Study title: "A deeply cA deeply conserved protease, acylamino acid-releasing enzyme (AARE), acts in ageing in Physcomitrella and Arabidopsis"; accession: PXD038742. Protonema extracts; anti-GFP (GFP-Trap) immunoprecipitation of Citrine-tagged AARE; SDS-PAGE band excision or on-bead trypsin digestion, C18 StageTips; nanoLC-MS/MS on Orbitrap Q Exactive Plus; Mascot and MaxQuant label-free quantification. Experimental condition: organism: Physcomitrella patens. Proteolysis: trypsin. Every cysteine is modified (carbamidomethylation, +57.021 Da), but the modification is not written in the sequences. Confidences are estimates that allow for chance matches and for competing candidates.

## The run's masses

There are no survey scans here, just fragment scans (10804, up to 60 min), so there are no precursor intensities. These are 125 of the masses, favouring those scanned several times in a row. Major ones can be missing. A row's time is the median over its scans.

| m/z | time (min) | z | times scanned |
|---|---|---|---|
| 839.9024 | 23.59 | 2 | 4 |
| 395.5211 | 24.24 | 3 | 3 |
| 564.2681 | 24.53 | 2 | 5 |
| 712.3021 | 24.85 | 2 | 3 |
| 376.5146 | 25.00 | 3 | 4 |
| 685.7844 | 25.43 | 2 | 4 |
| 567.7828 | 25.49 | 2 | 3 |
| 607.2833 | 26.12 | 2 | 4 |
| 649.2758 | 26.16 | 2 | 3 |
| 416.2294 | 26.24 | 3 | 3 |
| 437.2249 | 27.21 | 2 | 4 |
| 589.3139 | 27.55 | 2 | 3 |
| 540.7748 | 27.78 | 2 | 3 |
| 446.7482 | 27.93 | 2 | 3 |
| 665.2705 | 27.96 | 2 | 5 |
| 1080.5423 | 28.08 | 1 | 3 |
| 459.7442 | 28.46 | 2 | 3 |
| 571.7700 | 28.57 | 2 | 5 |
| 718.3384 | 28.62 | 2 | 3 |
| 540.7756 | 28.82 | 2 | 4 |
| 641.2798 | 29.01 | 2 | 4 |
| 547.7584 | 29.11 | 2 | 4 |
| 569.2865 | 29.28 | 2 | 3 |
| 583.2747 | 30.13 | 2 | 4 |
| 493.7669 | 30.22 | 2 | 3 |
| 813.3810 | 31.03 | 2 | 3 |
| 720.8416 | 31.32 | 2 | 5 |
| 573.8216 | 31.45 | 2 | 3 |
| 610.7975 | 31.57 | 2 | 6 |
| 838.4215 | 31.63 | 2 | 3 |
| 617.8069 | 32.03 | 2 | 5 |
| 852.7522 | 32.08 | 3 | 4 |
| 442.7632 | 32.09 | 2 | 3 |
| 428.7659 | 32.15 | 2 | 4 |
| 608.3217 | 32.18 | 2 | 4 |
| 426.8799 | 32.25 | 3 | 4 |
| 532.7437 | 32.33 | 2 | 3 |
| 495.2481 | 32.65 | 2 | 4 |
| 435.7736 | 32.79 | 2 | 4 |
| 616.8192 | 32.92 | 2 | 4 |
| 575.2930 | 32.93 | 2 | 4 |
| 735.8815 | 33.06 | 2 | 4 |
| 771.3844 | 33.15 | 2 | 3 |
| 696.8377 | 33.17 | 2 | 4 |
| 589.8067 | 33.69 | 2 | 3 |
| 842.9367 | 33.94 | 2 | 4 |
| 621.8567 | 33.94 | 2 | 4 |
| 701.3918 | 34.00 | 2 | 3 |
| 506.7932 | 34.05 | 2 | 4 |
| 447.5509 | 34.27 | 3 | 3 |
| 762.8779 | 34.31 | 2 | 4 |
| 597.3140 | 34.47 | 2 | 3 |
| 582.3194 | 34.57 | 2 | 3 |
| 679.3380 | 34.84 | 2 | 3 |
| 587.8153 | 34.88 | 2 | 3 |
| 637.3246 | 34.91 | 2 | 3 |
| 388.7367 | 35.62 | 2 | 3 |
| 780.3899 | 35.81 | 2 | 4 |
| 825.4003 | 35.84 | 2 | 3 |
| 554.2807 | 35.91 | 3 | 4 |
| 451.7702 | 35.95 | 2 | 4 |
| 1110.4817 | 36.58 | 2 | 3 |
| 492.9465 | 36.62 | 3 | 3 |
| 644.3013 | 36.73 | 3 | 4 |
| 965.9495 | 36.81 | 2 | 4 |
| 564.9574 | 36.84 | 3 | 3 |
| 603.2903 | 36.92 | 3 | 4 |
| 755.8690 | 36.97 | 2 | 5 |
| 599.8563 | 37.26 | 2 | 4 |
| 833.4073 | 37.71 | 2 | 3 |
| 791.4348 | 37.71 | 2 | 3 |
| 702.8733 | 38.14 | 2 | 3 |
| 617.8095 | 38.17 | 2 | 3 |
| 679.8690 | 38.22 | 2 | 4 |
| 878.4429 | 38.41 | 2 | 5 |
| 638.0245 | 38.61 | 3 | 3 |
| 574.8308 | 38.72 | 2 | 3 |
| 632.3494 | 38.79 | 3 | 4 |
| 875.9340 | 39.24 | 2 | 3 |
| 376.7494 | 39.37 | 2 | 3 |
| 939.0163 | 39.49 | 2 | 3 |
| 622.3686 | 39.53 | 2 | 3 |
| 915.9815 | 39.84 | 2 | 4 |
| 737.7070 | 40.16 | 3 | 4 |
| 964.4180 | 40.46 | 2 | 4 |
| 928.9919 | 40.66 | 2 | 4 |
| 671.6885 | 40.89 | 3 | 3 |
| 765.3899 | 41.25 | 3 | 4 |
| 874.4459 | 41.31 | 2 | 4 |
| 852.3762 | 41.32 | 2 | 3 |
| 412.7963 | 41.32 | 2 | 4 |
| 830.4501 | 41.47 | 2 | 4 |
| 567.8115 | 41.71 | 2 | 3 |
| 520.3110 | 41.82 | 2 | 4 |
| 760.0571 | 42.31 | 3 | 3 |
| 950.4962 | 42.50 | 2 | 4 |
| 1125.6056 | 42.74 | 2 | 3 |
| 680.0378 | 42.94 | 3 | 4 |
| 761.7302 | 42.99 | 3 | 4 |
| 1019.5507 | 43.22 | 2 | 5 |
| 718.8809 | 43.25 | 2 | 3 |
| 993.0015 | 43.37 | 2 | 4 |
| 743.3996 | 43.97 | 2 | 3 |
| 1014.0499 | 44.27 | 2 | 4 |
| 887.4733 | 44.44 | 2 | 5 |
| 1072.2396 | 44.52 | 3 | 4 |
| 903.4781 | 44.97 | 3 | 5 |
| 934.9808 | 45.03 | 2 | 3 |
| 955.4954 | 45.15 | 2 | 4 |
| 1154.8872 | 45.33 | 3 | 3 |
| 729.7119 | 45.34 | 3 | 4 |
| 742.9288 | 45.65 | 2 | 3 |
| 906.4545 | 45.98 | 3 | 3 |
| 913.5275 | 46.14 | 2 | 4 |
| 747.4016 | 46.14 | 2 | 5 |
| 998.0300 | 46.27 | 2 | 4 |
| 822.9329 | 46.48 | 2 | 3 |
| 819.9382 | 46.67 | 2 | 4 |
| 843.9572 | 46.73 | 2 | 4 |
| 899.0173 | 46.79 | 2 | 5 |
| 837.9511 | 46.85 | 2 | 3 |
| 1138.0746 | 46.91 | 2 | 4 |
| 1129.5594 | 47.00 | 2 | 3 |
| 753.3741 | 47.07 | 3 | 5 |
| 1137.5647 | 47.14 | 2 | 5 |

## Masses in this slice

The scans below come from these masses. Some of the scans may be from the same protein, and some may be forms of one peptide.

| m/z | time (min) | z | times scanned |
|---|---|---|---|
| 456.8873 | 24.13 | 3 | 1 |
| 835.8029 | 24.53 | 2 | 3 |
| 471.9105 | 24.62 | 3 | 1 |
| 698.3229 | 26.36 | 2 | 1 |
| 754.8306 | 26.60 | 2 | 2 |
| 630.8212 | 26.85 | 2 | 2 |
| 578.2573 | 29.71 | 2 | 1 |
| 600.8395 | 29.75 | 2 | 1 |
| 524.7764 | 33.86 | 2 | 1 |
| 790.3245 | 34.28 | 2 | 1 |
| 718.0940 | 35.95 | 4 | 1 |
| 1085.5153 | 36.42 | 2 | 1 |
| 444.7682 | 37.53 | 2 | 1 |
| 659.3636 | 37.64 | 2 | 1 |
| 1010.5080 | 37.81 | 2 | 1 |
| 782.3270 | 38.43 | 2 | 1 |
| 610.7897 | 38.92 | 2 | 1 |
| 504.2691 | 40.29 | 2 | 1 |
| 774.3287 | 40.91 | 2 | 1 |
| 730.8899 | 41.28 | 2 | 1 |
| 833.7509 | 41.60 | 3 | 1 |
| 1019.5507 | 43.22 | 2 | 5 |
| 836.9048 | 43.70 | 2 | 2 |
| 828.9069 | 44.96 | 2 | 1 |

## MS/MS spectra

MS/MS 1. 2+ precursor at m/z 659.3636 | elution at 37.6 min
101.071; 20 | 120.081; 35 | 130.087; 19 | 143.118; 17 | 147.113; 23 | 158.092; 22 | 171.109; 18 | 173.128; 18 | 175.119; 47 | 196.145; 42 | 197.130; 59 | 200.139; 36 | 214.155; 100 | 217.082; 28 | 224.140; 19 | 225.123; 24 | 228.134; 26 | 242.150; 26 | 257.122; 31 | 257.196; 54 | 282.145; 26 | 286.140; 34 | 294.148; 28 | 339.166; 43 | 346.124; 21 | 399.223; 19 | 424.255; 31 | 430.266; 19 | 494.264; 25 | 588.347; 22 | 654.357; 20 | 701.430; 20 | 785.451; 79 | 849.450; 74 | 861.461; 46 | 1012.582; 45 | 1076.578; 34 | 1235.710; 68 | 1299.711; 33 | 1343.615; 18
Assigned peaks: y1 (147.11) | y2 (294.15) | y4 (494.26) | y8 (849.45) | y11 (1076.58) | b2 (242.15) | y1-NH3 (130.09) | y4-CH4SO (430.27) | y8-CH4SO (785.45) | y11-CH4SO (1012.58) | b2-H2O (224.14) | b2-NH3 (225.12) | b3-NH3 (282.15) | b4-NH3 (339.17) | a1 (101.07) | a2 (214.16) | int(IGG) (228.13)
Candidates:
- QIGGIGGLQSLM(ox)K 90%
Protein: Signal recognition particle 54 kDa protein (PHYPA_031181, A0A2K1I9U5, Physcomitrium patens)
Probable co-eluting peptide: SEEICLSGGLVR/2 at m/z 660.34, with y1 (175.12) | b2 (217.08) | b3 (346.12) | y6 (588.35) | y7 (701.43) | y8 (861.46)

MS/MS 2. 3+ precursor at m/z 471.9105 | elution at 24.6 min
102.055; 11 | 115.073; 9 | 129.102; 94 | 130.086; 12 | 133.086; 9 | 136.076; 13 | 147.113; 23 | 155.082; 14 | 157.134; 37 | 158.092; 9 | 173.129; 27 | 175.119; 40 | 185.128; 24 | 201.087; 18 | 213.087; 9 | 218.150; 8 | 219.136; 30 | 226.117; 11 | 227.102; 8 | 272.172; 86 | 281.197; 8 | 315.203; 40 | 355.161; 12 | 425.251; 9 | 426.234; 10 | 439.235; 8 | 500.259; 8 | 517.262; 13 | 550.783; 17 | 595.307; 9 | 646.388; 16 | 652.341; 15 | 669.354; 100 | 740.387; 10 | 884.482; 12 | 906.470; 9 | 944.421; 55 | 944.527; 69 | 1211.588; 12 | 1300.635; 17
Assigned peaks: y1 (147.11) | y2 (218.15) | y3 (315.20) | y6 (669.35) | y8 (884.48) | y9^2 (500.26) | y10^2 (550.78) | y12 (1300.64) | b2 (185.13) | y1-H2O (129.10) | y1-NH3 (130.09) | y4-H2O (425.25) | y4-NH3 (426.23) | y11-H2O (1211.59) | a2 (157.13) | int(PEQ) (355.16) | immonium E (102.06)
Candidates:
- LAETDSKPEQPAK 99%
Protein: Uncharacterized protein (LOC112293101, A9SI73, Physcomitrium patens)

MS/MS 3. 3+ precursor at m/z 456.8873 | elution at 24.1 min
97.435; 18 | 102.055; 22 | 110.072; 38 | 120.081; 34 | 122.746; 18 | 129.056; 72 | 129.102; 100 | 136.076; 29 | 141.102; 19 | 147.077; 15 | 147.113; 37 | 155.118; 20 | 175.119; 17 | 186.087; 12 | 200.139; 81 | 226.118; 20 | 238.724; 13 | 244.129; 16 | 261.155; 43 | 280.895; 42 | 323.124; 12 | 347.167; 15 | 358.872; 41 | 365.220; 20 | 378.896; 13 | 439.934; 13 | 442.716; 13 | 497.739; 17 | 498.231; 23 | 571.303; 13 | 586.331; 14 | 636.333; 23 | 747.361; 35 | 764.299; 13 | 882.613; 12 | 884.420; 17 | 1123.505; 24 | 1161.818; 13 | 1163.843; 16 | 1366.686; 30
Assigned peaks: y1 (147.11) | y2 (261.16) | y7 (747.36) | y8 (884.42) | y8^2 (442.72) | b6^2 (347.17) | y1-H2O (129.10) | y2-NH3 (244.13) | y9-H2O^2 (497.74) | y9-NH3^2 (498.23) | y10-H2O (1123.51) | a2 (200.14) | immonium E (102.06) | immonium H (110.07)
Candidates:
- NIEQHASDNVNK 85%
Protein: Uncharacterized protein (LOC112293101, A9SI73, Physcomitrium patens)

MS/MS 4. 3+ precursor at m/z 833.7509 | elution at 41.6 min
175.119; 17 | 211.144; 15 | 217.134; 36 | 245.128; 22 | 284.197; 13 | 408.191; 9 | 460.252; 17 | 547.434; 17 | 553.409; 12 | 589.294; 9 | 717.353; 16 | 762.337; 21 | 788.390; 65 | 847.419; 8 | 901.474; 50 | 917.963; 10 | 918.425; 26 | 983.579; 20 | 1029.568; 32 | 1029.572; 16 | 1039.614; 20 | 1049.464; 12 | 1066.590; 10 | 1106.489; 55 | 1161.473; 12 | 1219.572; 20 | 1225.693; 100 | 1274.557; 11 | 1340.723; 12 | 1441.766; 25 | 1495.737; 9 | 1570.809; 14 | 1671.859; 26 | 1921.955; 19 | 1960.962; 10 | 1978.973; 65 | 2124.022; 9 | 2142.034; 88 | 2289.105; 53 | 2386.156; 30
Assigned peaks: y1 (175.12) | y4 (460.25) | y5 (589.29) | y6 (717.35) | y7 (788.39) | y8 (901.47) | y9 (1029.57) | y11 (1225.69) | y12 (1340.72) | y13 (1441.77) | y14 (1570.81) | y15 (1671.86) | y16^2 (917.96) | y17 (1921.96) | y18 (1978.97) | y19 (2142.03) | y20 (2289.11) | y21 (2386.16) | b2 (211.14) | b11 (1274.56) | y18-H2O (1960.96) | y19-H2O (2124.02) | int(PF-CO) (217.13) | int(PF) (245.13) | int(PFY) (408.19)
Candidates:
- IPFYGSYTETDPVKIAQEGVER 99%
Protein: Signal recognition particle 54 kDa protein (PHYPA_031181, A0A2K1I9U5, Physcomitrium patens)

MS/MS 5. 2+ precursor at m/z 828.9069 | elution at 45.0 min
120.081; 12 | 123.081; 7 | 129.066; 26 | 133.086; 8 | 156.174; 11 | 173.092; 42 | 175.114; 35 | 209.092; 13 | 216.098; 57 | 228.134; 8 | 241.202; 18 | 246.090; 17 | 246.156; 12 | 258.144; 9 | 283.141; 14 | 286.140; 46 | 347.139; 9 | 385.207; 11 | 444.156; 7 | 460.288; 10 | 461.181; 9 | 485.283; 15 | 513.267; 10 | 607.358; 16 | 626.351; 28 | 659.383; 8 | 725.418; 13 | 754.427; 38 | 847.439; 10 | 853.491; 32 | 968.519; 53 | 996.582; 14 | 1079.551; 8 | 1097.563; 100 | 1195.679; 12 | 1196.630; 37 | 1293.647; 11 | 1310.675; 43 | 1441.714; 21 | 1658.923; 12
Assigned peaks: y2 (246.16) | y4 (460.29) | y5 (607.36) | y6 (754.43) | y7 (853.49) | y8 (968.52) | y9 (1097.56) | y10 (1196.63) | y11 (1310.68) | y12 (1441.71) | b2 (216.10) | b3 (347.14) | b4 (461.18) | y9-H2O (1079.55) | y11-NH3 (1293.65) | b4-NH3 (444.16) | int(NM) (246.09) | immonium F (120.08)
Candidates:
- TNMNVEDVFFTIAR 99%
Protein: Uncharacterized protein (LOC112293101, A9SI73, Physcomitrium patens)

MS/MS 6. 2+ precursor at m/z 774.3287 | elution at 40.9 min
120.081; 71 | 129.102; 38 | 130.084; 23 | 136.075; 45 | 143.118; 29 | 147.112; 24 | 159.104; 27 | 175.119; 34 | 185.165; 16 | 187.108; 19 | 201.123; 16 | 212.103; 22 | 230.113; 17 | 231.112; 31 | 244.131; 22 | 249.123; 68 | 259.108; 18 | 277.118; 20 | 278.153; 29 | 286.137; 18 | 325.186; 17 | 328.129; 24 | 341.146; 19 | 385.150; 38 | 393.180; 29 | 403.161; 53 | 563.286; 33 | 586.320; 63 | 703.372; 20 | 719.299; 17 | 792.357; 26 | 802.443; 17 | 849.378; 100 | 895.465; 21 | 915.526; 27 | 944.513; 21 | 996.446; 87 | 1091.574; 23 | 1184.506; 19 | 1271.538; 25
Assigned peaks: y1 (147.11) | y2 (278.15) | y3 (393.18) | y5 (563.29) | y8 (792.36) | y9 (849.38) | y10 (996.45) | y12 (1184.51) | y13 (1271.54) | b2 (277.12) | y1-H2O (129.10) | y1-NH3 (130.08) | b2-H2O (259.11) | b4-H2O (403.16) | a2 (249.12) | immonium F (120.08)
Candidates:
- EFSGMFGGGDGLDMK 99%
Protein: Signal recognition particle 54 kDa protein (PHYPA_031181, A0A2K1I9U5, Physcomitrium patens)

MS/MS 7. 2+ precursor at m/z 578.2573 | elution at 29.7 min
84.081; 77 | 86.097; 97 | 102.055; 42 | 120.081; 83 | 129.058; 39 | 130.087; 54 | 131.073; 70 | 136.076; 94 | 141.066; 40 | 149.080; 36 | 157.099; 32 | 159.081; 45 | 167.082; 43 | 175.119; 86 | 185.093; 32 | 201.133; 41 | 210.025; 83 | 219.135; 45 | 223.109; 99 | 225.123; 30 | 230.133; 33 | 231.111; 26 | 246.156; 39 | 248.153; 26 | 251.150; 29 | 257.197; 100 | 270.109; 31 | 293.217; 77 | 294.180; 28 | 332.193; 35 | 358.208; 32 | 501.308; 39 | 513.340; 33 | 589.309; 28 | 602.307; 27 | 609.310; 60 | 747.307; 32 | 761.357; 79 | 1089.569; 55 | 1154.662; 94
Assigned peaks: y4 (332.19) | y6 (589.31) | y8 (761.36) | y1-NH3 (130.09) | immonium K-NH3 (84.08) | immonium Y (136.08)
Candidates:
- GSSYGDAWGGAK 90%
Protein: CCHC-type domain-containing protein (LOC112278274, A0A7I4D283, Physcomitrium patens)

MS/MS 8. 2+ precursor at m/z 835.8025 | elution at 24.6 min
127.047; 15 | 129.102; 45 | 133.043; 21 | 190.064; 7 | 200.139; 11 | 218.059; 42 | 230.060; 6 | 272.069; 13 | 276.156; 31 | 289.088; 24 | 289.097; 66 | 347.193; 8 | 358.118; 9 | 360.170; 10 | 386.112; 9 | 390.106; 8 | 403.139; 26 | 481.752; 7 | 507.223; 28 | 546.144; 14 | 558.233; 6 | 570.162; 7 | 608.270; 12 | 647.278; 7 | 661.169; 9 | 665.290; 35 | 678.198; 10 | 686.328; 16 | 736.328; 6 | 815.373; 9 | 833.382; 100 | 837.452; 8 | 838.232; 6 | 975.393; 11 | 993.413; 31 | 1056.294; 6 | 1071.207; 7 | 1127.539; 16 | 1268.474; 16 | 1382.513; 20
Assigned peaks: y2 (276.16) | y3 (347.19) | y4 (507.22) | y5 (608.27) | y6 (665.29) | y7 (736.33) | y8 (833.38) | y9 (993.41) | y11 (1268.47) | y12 (1382.51) | b2 (218.06) | b3 (289.10) | b4 (403.14) | b6 (678.20) | b7 (838.23) | y6-H2O (647.28) | y8-H2O (815.37) | b4-NH3 (386.11) | b5-NH3 (546.14) | b6-NH3 (661.17) | a1 (133.04) | a2 (190.06) | int(AK) (200.14) | int(CAK) (360.17) | int(NCD) (390.11) | int(PAGTCA) (558.23)
Candidates:
- CGANCDCPAGTCAKE 99%
Protein: Uncharacterized protein (PHYPA_014087, A0A2K1JZL0, Physcomitrium patens)

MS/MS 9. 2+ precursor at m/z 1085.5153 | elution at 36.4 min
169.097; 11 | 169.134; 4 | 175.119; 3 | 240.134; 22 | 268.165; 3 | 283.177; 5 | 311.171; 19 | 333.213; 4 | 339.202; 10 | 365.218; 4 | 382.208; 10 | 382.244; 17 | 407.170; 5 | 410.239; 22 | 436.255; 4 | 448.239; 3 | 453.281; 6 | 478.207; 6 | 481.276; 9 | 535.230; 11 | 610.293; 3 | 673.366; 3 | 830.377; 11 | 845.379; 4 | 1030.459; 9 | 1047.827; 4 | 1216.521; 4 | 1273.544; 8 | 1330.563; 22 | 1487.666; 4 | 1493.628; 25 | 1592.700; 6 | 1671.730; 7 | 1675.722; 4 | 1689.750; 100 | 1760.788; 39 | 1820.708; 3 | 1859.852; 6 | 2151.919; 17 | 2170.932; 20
Assigned peaks: y1 (175.12) | y5 (610.29) | y7 (830.38) | y9 (1030.46) | y11 (1216.52) | y12 (1273.54) | y13 (1330.56) | y14 (1493.63) | y15 (1592.70) | y16 (1689.75) | y16^2 (845.38) | y17 (1760.79) | y18 (1859.85) | b2 (169.10) | b3 (240.13) | b4 (311.17) | b5 (410.24) | b6 (481.28) | y16-H2O (1671.73) | a4 (283.18) | a5 (382.24) | a6 (453.28) | int(VAP) (268.17) | int(PAAV) (339.20)
Candidates:
- APAAVAPVYGGGEAEGYSNFSR 99%
Protein: CCHC-type domain-containing protein (LOC112278274, A0A7I4D283, Physcomitrium patens)

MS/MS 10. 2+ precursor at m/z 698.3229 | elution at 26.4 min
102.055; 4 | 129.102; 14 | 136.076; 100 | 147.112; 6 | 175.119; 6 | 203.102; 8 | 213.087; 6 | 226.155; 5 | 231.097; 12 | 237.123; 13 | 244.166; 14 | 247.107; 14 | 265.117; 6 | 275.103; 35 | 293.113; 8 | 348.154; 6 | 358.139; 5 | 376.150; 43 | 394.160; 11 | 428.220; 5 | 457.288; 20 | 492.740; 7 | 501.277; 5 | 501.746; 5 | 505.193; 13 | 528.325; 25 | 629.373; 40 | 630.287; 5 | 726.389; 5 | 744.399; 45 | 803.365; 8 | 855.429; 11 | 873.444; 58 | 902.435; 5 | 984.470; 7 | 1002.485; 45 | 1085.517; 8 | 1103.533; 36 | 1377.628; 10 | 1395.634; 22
Assigned peaks: y1 (147.11) | y2 (244.17) | y4 (457.29) | y5 (528.33) | y6 (629.37) | y7 (744.40) | y8 (873.44) | y9 (1002.49) | y9^2 (501.75) | y10 (1103.53) | b2 (293.11) | b3 (394.16) | y1-H2O (129.10) | y2-H2O (226.16) | y7-H2O (726.39) | y8-H2O (855.43) | y8-H2O^2 (428.22) | y9-H2O (984.47) | y9-H2O^2 (492.74) | y10-H2O (1085.52) | b2-H2O (275.10) | b3-H2O (376.15) | b4-H2O (505.19) | a1 (102.06) | a2 (265.12) | p (1395.63) | int(TE-CO) (203.10) | int(TE-H2O) (213.09) | int(TE) (231.10) | immonium Y (136.08)
Candidates:
- (ac)-SYTEEDTAGRPK 99%
Protein: CCHC-type domain-containing protein (LOC112278274, A0A7I4D283, Physcomitrium patens)

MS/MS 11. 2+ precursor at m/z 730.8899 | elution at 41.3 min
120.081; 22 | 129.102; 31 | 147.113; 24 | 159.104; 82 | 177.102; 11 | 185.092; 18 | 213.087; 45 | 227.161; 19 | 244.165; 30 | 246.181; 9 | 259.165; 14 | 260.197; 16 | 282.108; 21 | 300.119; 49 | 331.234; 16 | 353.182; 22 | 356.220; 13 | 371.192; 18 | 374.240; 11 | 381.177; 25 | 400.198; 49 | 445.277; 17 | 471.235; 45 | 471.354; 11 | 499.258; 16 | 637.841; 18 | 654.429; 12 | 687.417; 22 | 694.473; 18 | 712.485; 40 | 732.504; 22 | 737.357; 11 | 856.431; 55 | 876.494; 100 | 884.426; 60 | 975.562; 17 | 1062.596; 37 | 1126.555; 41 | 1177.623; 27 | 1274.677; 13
Assigned peaks: y1 (147.11) | y2 (246.18) | y3 (374.24) | y4 (445.28) | y8 (876.49) | y9 (975.56) | y10 (1062.60) | y11 (1177.62) | y12 (1274.68) | y12^2 (637.84) | y1-H2O (129.10) | b4-H2O (381.18) | int(PDS-H2O) (282.11) | int(PDS) (300.12) | immonium F (120.08)
Candidates:
- SVPDSVFGNLAQVK 99%
Protein: Pre-mRNA-splicing factor SYF1 (LOC112286419, A9SYX9, Physcomitrium patens)

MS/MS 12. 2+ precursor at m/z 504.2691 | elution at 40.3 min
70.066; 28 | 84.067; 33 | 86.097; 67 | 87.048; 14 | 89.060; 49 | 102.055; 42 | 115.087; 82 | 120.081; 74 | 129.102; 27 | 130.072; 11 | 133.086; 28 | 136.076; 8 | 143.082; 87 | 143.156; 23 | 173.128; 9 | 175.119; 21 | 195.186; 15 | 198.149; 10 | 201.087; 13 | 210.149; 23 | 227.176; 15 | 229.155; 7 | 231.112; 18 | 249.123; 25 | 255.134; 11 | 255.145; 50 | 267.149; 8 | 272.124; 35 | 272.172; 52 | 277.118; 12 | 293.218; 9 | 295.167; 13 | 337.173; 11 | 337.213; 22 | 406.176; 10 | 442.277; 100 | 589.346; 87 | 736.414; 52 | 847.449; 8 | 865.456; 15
Assigned peaks: y1 (175.12) | y2 (272.17) | y4 (442.28) | y5 (589.35) | y6 (736.41) | y7 (865.46) | b2 (143.08) | b3 (272.12) | y2-NH3 (255.15) | y7-H2O (847.45) | a2 (115.09) | int(AE) (201.09) | int(EF-CO) (249.12) | int(EF) (277.12) | immonium P (70.07) | immonium L/I (86.10) | immonium E (102.06) | immonium F (120.08)
Candidates:
- AAEFFGLPR 99%
Protein: Pre-mRNA-splicing factor SYF1 (LOC112286419, A9SYX9, Physcomitrium patens)

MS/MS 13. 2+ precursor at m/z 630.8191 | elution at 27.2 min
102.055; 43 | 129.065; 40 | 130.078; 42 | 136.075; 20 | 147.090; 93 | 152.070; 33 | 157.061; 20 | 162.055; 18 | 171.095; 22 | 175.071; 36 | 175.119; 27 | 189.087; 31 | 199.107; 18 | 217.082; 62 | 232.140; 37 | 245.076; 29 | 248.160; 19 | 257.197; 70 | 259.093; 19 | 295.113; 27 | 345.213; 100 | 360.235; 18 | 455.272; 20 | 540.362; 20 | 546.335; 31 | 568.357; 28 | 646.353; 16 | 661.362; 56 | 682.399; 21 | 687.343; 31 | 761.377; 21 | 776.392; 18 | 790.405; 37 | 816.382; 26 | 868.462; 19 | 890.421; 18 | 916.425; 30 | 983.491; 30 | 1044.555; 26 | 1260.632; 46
Assigned peaks: y2 (248.16) | y3 (345.21) | y9 (1044.56) | b2 (217.08) | b8 (916.43) | a2 (189.09) | p (1260.63) | immonium E (102.06)
Candidates:
- SELDKEVDPTK 90%
Protein: CCHC-type domain-containing protein (LOC112278274, A0A7I4D283, Physcomitrium patens)
Probable co-eluting peptide: RLNAINGEDEE/2 at m/z 630.30, with b4 (455.27) | b5 (568.36) | b6 (682.40) | b8 (868.46) | b9 (983.49)

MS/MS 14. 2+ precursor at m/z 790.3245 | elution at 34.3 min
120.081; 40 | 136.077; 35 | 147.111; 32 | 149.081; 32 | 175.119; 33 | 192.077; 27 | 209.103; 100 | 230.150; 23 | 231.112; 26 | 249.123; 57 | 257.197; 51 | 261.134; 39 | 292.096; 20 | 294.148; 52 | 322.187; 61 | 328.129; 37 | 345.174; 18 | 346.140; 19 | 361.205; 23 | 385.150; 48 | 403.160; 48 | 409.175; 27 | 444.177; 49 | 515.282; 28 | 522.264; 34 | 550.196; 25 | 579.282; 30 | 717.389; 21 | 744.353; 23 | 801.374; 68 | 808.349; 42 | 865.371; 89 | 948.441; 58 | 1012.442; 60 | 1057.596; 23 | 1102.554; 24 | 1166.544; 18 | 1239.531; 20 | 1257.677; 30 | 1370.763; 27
Assigned peaks: y1 (147.11) | y2 (294.15) | y3 (409.18) | y4 (522.26) | y5 (579.28) | y8 (808.35) | y9 (865.37) | y10 (1012.44) | y2-CH4SO (230.15) | y3-CH4SO (345.17) | y5-CH4SO (515.28) | y8-CH4SO (744.35) | y9-CH4SO (801.37) | y10-CH4SO (948.44) | y13-CH4SO (1239.53) | b3-H2O (346.14) | b4-H2O (403.16) | b5-H2O (550.20) | a2 (249.12) | int(SGM(ox)) (292.10) | immonium F (120.08)
Candidates:
- EFSGM(ox)FGGGDGLDM(ox)K 99%
Protein: Signal recognition particle 54 kDa protein (PHYPA_031181, A0A2K1I9U5, Physcomitrium patens)
Probable co-eluting peptide: AHLAEIQVNGGSIAAK/2 at m/z 789.93, with b2 (209.10) | b3 (322.19) | y8 (717.39) | y11 (1057.60) | y13 (1257.68) | y14 (1370.76)

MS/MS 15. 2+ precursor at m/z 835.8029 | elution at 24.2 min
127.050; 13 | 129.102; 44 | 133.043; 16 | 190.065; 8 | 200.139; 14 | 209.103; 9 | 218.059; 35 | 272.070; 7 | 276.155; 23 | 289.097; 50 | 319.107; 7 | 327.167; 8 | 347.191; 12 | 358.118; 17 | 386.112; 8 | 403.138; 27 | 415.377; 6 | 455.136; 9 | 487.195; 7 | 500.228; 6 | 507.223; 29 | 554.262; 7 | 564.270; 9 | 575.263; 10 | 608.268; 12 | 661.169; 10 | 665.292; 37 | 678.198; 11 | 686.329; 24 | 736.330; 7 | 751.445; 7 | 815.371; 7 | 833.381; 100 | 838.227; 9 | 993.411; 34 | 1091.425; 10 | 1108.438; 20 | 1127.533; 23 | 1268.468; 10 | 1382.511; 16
Same precursor as scan 8 and at about the same time. Shared peaks include that scan's y4, y5, y6, y7, y8, y9, y11 and y12.
Assigned peaks: y2 (276.16) | y3 (347.19) | y4 (507.22) | y5 (608.27) | y6 (665.29) | y7 (736.33) | y8 (833.38) | y9 (993.41) | y10 (1108.44) | y11 (1268.47) | y12 (1382.51) | b2 (218.06) | b3 (289.10) | b4 (403.14) | b6 (678.20) | b7 (838.23) | y8-H2O (815.37) | b4-NH3 (386.11) | b6-NH3 (661.17) | a1 (133.04) | a2 (190.07) | int(AK) (200.14) | int(GTC) (319.11) | int(PAGT) (327.17) | int(PAGTC) (487.20)
Candidates:
- CGANCDCPAGTCAKE 99%
Protein: Uncharacterized protein (PHYPA_014087, A0A2K1JZL0, Physcomitrium patens)

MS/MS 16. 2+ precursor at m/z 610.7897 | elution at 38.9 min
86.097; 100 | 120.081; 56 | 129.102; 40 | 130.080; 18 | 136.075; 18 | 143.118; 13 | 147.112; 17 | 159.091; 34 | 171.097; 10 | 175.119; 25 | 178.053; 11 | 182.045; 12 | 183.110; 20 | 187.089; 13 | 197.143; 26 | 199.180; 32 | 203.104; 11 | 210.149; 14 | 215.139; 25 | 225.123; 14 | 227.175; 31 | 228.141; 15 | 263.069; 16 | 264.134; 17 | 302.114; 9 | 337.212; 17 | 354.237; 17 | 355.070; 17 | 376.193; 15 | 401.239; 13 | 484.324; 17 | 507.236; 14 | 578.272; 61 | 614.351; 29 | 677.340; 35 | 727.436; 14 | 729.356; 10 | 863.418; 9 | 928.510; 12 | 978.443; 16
Assigned peaks: y1 (175.12) | y4 (376.19) | y5 (507.24) | y6 (578.27) | y7 (677.34) | y8 (863.42) | y9 (978.44) | b2-H2O (225.12) | a2 (215.14) | immonium L/I (86.10) | immonium W (159.09)
Candidates:
- ELDWVAMGSGR 99%
Protein: PROP1-like PPR domain-containing protein (LOC112287335, A0A2K1JZQ0, Physcomitrium patens)

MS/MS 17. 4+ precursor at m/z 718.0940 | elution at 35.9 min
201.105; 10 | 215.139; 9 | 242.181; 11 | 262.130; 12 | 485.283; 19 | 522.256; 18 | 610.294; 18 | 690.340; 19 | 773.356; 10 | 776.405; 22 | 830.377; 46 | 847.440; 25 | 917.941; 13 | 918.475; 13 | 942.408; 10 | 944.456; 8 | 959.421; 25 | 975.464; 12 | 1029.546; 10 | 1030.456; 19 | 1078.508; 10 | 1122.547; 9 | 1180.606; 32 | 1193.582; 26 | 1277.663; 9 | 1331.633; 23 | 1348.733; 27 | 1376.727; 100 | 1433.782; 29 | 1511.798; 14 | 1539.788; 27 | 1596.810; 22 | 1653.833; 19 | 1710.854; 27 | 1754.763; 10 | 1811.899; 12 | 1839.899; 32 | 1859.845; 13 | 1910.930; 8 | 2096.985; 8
Compared with scan 9, the neutral mass is about 699.33 Da heavier. Recurring here: that scan's y5, y7, y9 and y18. Moved by the same mass: scan 9's b6 to 1180.61 (b11 here).
Assigned peaks: y5 (610.29) | y6 (773.36) | y7 (830.38) | y8 (959.42) | y9 (1030.46) | y18 (1859.85) | b11 (1180.61) | b12 (1277.66) | b13 (1376.73) | b14 (1539.79) | b15 (1596.81) | b16 (1653.83) | b17 (1710.85) | b18 (1839.90) | b19 (1910.93) | b21 (2096.99) | a13 (1348.73) | a14 (1511.80) | a18 (1811.90)
Candidates:
- REEERAPAAVAPVYGGGEAEGYSNFSR 99%
Protein: CCHC-type domain-containing protein (LOC112278274, A0A7I4D283, Physcomitrium patens)
Probable co-eluting peptide: LKAFEGVPAPYDK/2 at m/z 717.89, with y4 (522.26) | y6 (690.34) | y10 (1122.55) | y11 (1193.58)

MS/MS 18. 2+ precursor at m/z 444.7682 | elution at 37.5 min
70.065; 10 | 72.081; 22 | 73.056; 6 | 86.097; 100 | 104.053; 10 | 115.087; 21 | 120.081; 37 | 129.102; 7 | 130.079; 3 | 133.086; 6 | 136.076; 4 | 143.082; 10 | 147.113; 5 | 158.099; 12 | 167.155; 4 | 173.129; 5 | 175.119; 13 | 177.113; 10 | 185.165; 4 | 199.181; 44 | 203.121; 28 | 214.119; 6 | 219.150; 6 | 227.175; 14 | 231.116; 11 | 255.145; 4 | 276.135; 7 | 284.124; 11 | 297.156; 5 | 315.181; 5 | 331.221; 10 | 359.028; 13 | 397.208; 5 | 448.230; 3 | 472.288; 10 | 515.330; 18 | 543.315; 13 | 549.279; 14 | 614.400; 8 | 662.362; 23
Assigned peaks: y1 (175.12) | y3 (448.23) | y4 (549.28) | y5 (662.36) | b2 (227.18) | a2 (199.18) | immonium L/I (86.10)
Candidates:
- IIITWSR 95%
Protein: Small ribosomal subunit protein uS19c (rps19, Q6YXK6, Physcomitrium patens)

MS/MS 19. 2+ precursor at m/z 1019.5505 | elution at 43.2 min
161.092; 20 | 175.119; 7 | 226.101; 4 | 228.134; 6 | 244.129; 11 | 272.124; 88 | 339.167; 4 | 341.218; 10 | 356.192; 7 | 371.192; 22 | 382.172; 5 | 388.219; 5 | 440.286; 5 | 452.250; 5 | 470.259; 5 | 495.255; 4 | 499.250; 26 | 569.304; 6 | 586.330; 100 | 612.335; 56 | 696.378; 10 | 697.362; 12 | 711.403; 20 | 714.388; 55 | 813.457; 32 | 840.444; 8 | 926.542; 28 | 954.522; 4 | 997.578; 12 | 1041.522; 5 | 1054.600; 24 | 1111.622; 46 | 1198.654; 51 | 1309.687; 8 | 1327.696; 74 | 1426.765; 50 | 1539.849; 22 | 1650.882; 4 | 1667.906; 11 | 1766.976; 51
Assigned peaks: nothing assigned
Candidates: none found

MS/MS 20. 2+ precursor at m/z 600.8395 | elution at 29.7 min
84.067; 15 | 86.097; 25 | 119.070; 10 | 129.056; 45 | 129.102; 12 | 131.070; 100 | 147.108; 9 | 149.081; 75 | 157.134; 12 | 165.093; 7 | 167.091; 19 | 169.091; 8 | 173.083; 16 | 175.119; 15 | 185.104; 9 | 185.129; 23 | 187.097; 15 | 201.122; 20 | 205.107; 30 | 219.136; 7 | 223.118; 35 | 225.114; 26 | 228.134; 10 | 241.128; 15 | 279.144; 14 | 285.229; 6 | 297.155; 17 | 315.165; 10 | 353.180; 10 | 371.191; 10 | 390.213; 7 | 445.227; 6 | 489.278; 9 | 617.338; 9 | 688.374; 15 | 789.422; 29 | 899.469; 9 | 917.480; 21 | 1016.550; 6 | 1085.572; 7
Assigned peaks: y1 (175.12) | y5 (489.28) | y6 (617.34) | y7 (688.37) | y8 (789.42) | y9 (917.48) | y10 (1016.55) | b2 (185.13) | y9-H2O (899.47) | a2 (157.13) | int(GGL) (228.13) | int(SGGL) (315.17) | immonium L/I (86.10)
Candidates:
- IAVQTAQSGGLR 99%
Protein: CCHC-type domain-containing protein (LOC112278274, A0A7I4D283, Physcomitrium patens)

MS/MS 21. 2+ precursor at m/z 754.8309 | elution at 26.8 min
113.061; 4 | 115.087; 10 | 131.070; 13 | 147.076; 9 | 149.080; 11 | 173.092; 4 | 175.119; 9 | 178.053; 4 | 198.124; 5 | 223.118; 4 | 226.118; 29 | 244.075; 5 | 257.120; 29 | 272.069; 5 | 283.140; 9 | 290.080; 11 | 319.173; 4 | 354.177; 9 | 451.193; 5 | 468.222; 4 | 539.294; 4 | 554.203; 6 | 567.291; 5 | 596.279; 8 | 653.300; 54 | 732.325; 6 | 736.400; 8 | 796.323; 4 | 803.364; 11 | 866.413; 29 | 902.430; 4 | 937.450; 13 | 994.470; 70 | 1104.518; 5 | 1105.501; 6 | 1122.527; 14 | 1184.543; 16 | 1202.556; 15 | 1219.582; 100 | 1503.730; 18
Assigned peaks: y1 (175.12) | y3 (319.17) | y6 (596.28) | y7 (653.30) | y9 (866.41) | y10 (937.45) | y11 (994.47) | y12 (1122.53) | y13 (1219.58) | b2 (290.08) | y12-H2O (1104.52) | y12-NH3 (1105.50) | y13-NH3 (1202.56) | b2-H2O (272.07) | b5-H2O (554.20) | int(PQ-CO) (198.12) | int(PQ) (226.12) | int(PQG) (283.14) | int(PQGA) (354.18) | int(PQGAN) (468.22) | int(PQGANV) (567.29)
Candidates:
- ECPQGANVGGGYGSR 99%
Protein: CCHC-type domain-containing protein (LOC112278274, A0A7I4D283, Physcomitrium patens)

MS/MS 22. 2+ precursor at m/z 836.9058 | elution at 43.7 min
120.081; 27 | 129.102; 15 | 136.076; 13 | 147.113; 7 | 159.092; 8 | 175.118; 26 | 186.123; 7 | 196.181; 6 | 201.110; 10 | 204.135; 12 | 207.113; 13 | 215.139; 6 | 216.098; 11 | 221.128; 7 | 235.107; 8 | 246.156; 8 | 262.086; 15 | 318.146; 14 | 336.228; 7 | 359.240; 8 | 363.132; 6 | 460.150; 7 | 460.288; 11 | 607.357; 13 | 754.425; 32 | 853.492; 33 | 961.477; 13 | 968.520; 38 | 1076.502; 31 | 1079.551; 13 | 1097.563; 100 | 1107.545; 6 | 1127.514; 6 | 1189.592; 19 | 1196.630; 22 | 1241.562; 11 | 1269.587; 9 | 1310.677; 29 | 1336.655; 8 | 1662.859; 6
Relative to scan 5, the neutral mass is about 16.00 Da heavier. Recurring here: that scan's y4, y5, y6, y7, y8, y9, y10 and y11. Moved by the same mass: scan 5's b3 to 363.13.
Assigned peaks: y1 (175.12) | y2 (246.16) | y3 (359.24) | y4 (460.29) | y5 (607.36) | y6 (754.43) | y7 (853.49) | y8 (968.52) | y9 (1097.56) | y10 (1196.63) | y11 (1310.68) | b2 (216.10) | b3 (363.13) | y9-H2O (1079.55) | b4-NH3 (460.15) | int(TI) (215.14) | int(NM(ox)) (262.09) | immonium F (120.08)
Candidates:
- TNM(ox)NVEDVFFTIAR 99%
Protein: Uncharacterized protein (LOC112293101, A9SI73, Physcomitrium patens)

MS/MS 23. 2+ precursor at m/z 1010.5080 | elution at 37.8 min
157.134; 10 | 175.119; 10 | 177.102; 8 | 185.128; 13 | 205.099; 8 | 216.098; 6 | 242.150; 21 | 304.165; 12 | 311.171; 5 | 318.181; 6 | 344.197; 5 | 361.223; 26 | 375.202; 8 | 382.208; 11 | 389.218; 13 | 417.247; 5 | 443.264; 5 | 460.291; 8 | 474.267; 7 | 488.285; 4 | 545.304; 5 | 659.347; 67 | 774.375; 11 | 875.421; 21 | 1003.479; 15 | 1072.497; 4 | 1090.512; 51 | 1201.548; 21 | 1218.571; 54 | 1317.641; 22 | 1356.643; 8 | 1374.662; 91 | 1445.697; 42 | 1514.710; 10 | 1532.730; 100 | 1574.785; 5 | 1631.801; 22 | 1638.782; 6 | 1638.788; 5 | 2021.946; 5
Assigned peaks: y1 (175.12) | y2 (304.17) | y3 (417.25) | y4 (474.27) | y5 (545.30) | y7 (659.35) | y8 (774.38) | y9 (875.42) | y10 (1003.48) | y11 (1090.51) | y12 (1218.57) | y13 (1317.64) | y14 (1374.66) | y15 (1445.70) | y16 (1532.73) | y17 (1631.80) | b2 (185.13) | b3 (242.15) | b4 (389.22) | b5 (488.29) | y11-H2O (1072.50) | y12-NH3 (1201.55) | y14-H2O (1356.64) | y16-H2O (1514.71) | a2 (157.13) | a4 (361.22) | a5 (460.29) | int(GF-CO) (177.10) | int(GF) (205.10) | int(QS) (216.10) | int(LGF) (318.18)
Candidates:
- ALGFVSAGVQSQTDGGAGLER 99%
Protein: Pre-mRNA-splicing factor SYF1 (LOC112286419, A9SYX9, Physcomitrium patens)

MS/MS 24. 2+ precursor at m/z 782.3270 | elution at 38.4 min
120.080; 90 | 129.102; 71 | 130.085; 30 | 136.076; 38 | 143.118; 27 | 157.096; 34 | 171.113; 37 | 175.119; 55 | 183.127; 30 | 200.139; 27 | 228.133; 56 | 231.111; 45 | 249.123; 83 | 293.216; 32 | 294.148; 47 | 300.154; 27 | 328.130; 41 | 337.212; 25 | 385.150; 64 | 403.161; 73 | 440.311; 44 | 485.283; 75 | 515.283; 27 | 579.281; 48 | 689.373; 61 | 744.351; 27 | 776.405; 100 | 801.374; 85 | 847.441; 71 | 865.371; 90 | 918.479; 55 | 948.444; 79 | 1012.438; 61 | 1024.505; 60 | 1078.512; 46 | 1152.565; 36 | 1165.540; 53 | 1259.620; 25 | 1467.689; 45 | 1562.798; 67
Compared with scan 14, the neutral mass is about 15.99 Da lighter. The peaks in common include that scan's y2, y5, y9 and y10.
Assigned peaks: y2 (294.15) | y5 (579.28) | y9 (865.37) | y10 (1012.44) | y1-H2O (129.10) | y1-NH3 (130.09) | y5-CH4SO (515.28) | y8-CH4SO (744.35) | y9-CH4SO (801.37) | y10-CH4SO (948.44) | b4-H2O (403.16) | a2 (249.12) | immonium F (120.08)
Candidates:
- EFSGMFGGGDGLDM(ox)K 90%
Protein: Signal recognition particle 54 kDa protein (PHYPA_031181, A0A2K1I9U5, Physcomitrium patens)

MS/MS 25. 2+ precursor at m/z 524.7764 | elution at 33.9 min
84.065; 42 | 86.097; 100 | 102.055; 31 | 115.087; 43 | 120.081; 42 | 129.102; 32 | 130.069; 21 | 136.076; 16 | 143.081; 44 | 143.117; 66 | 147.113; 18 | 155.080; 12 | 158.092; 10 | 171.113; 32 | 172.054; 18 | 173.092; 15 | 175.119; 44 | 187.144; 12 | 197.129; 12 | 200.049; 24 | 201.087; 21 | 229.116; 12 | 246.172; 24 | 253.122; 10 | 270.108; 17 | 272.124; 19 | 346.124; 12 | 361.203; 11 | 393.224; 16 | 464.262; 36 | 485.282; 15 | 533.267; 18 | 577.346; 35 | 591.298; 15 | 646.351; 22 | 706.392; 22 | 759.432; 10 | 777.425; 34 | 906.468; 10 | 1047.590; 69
Assigned peaks: y1 (175.12) | y3 (393.22) | y4 (464.26) | y5 (577.35) | y6 (706.39) | y7 (777.43) | y8 (906.47) | b2 (143.08) | b3 (272.12) | y1-NH3 (158.09) | a2 (115.09) | int(AE-CO) (173.09) | int(AE) (201.09) | immonium L/I (86.10) | immonium E (102.06) | immonium F (120.08)
Candidates:
- AAEAELAFAR 99%
Protein: CCHC-type domain-containing protein (LOC112278274, A0A7I4D283, Physcomitrium patens)

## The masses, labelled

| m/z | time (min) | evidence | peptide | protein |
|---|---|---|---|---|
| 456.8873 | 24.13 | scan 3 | NIEQHASDNVNK | Uncharacterized protein (A9SI73) |
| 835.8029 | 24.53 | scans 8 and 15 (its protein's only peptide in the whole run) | CGANCDCPAGTCAKE | Uncharacterized protein (A0A2K1JZL0) (rests on one peptide) |
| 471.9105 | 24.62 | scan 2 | LAETDSKPEQPAK | Uncharacterized protein (A9SI73) |
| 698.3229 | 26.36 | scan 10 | (ac)-SYTEEDTAGRPK | CCHC-type domain-containing protein (A0A7I4D283) |
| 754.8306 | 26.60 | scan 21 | ECPQGANVGGGYGSR | CCHC-type domain-containing protein (A0A7I4D283) |
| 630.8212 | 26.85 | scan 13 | SELDKEVDPTK | CCHC-type domain-containing protein (A0A7I4D283) |
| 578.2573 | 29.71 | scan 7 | GSSYGDAWGGAK | CCHC-type domain-containing protein (A0A7I4D283) |
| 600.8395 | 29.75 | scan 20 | IAVQTAQSGGLR | CCHC-type domain-containing protein (A0A7I4D283) |
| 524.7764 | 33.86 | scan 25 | AAEAELAFAR | CCHC-type domain-containing protein (A0A7I4D283) |
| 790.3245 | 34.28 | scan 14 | EFSGM(ox)FGGGDGLDM(ox)K | Signal recognition particle 54 kDa protein (A0A2K1I9U5) |
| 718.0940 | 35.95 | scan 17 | REEERAPAAVAPVYGGGEAEGYSNFSR | CCHC-type domain-containing protein (A0A7I4D283) |
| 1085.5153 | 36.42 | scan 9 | APAAVAPVYGGGEAEGYSNFSR | CCHC-type domain-containing protein (A0A7I4D283) |
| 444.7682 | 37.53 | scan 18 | IIITWSR | rps19 |
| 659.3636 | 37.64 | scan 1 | QIGGIGGLQSLM(ox)K | Signal recognition particle 54 kDa protein (A0A2K1I9U5) |
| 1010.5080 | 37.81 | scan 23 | ALGFVSAGVQSQTDGGAGLER | Pre-mRNA-splicing factor SYF1 (A9SYX9) |
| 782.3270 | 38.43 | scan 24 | EFSGMFGGGDGLDM(ox)K | Signal recognition particle 54 kDa protein (A0A2K1I9U5) |
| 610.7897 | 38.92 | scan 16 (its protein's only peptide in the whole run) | ELDWVAMGSGR | PROP1-like PPR domain-containing protein (A0A2K1JZQ0) (rests on one peptide) |
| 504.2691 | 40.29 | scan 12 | AAEFFGLPR | Pre-mRNA-splicing factor SYF1 (A9SYX9) |
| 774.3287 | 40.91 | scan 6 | EFSGMFGGGDGLDMK | Signal recognition particle 54 kDa protein (A0A2K1I9U5) |
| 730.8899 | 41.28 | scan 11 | SVPDSVFGNLAQVK | Pre-mRNA-splicing factor SYF1 (A9SYX9) |
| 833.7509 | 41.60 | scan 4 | IPFYGSYTETDPVKIAQEGVER | Signal recognition particle 54 kDa protein (A0A2K1I9U5) |
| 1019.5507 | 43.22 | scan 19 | unknown | - |
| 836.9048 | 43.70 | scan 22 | TNM(ox)NVEDVFFTIAR | Uncharacterized protein (A9SI73) |
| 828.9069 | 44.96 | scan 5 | TNMNVEDVFFTIAR | Uncharacterized protein (A9SI73) |

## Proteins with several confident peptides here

- Scans 1, 4, 6, 14 and 24: 3 peptides of Signal recognition particle 54 kDa protein (PHYPA_031181, A0A2K1I9U5, Physcomitrium patens). These scans cover residues 157-178, 466-478 and 484-498 of its 498 residues.
- Scans 2, 3, 5 and 22: 3 peptides of Uncharacterized protein (LOC112293101, A9SI73, Physcomitrium patens). These scans cover residues 112-123, 162-175 and 181-193 of its 216 residues.
- Scans 7, 9, 10, 13, 17, 20, 21 and 25: 8 peptides of CCHC-type domain-containing protein (LOC112278274, A0A7I4D283, Physcomitrium patens). These scans cover residues 11-22, 94-114, 139-150, 154-180, 189-200 and 266-280 of its 340 residues.
- Scans 11, 12 and 23: 3 peptides of Pre-mRNA-splicing factor SYF1 (LOC112286419, A9SYX9, Physcomitrium patens). These scans cover residues 662-670, 815-835 and 864-877 of its 911 residues.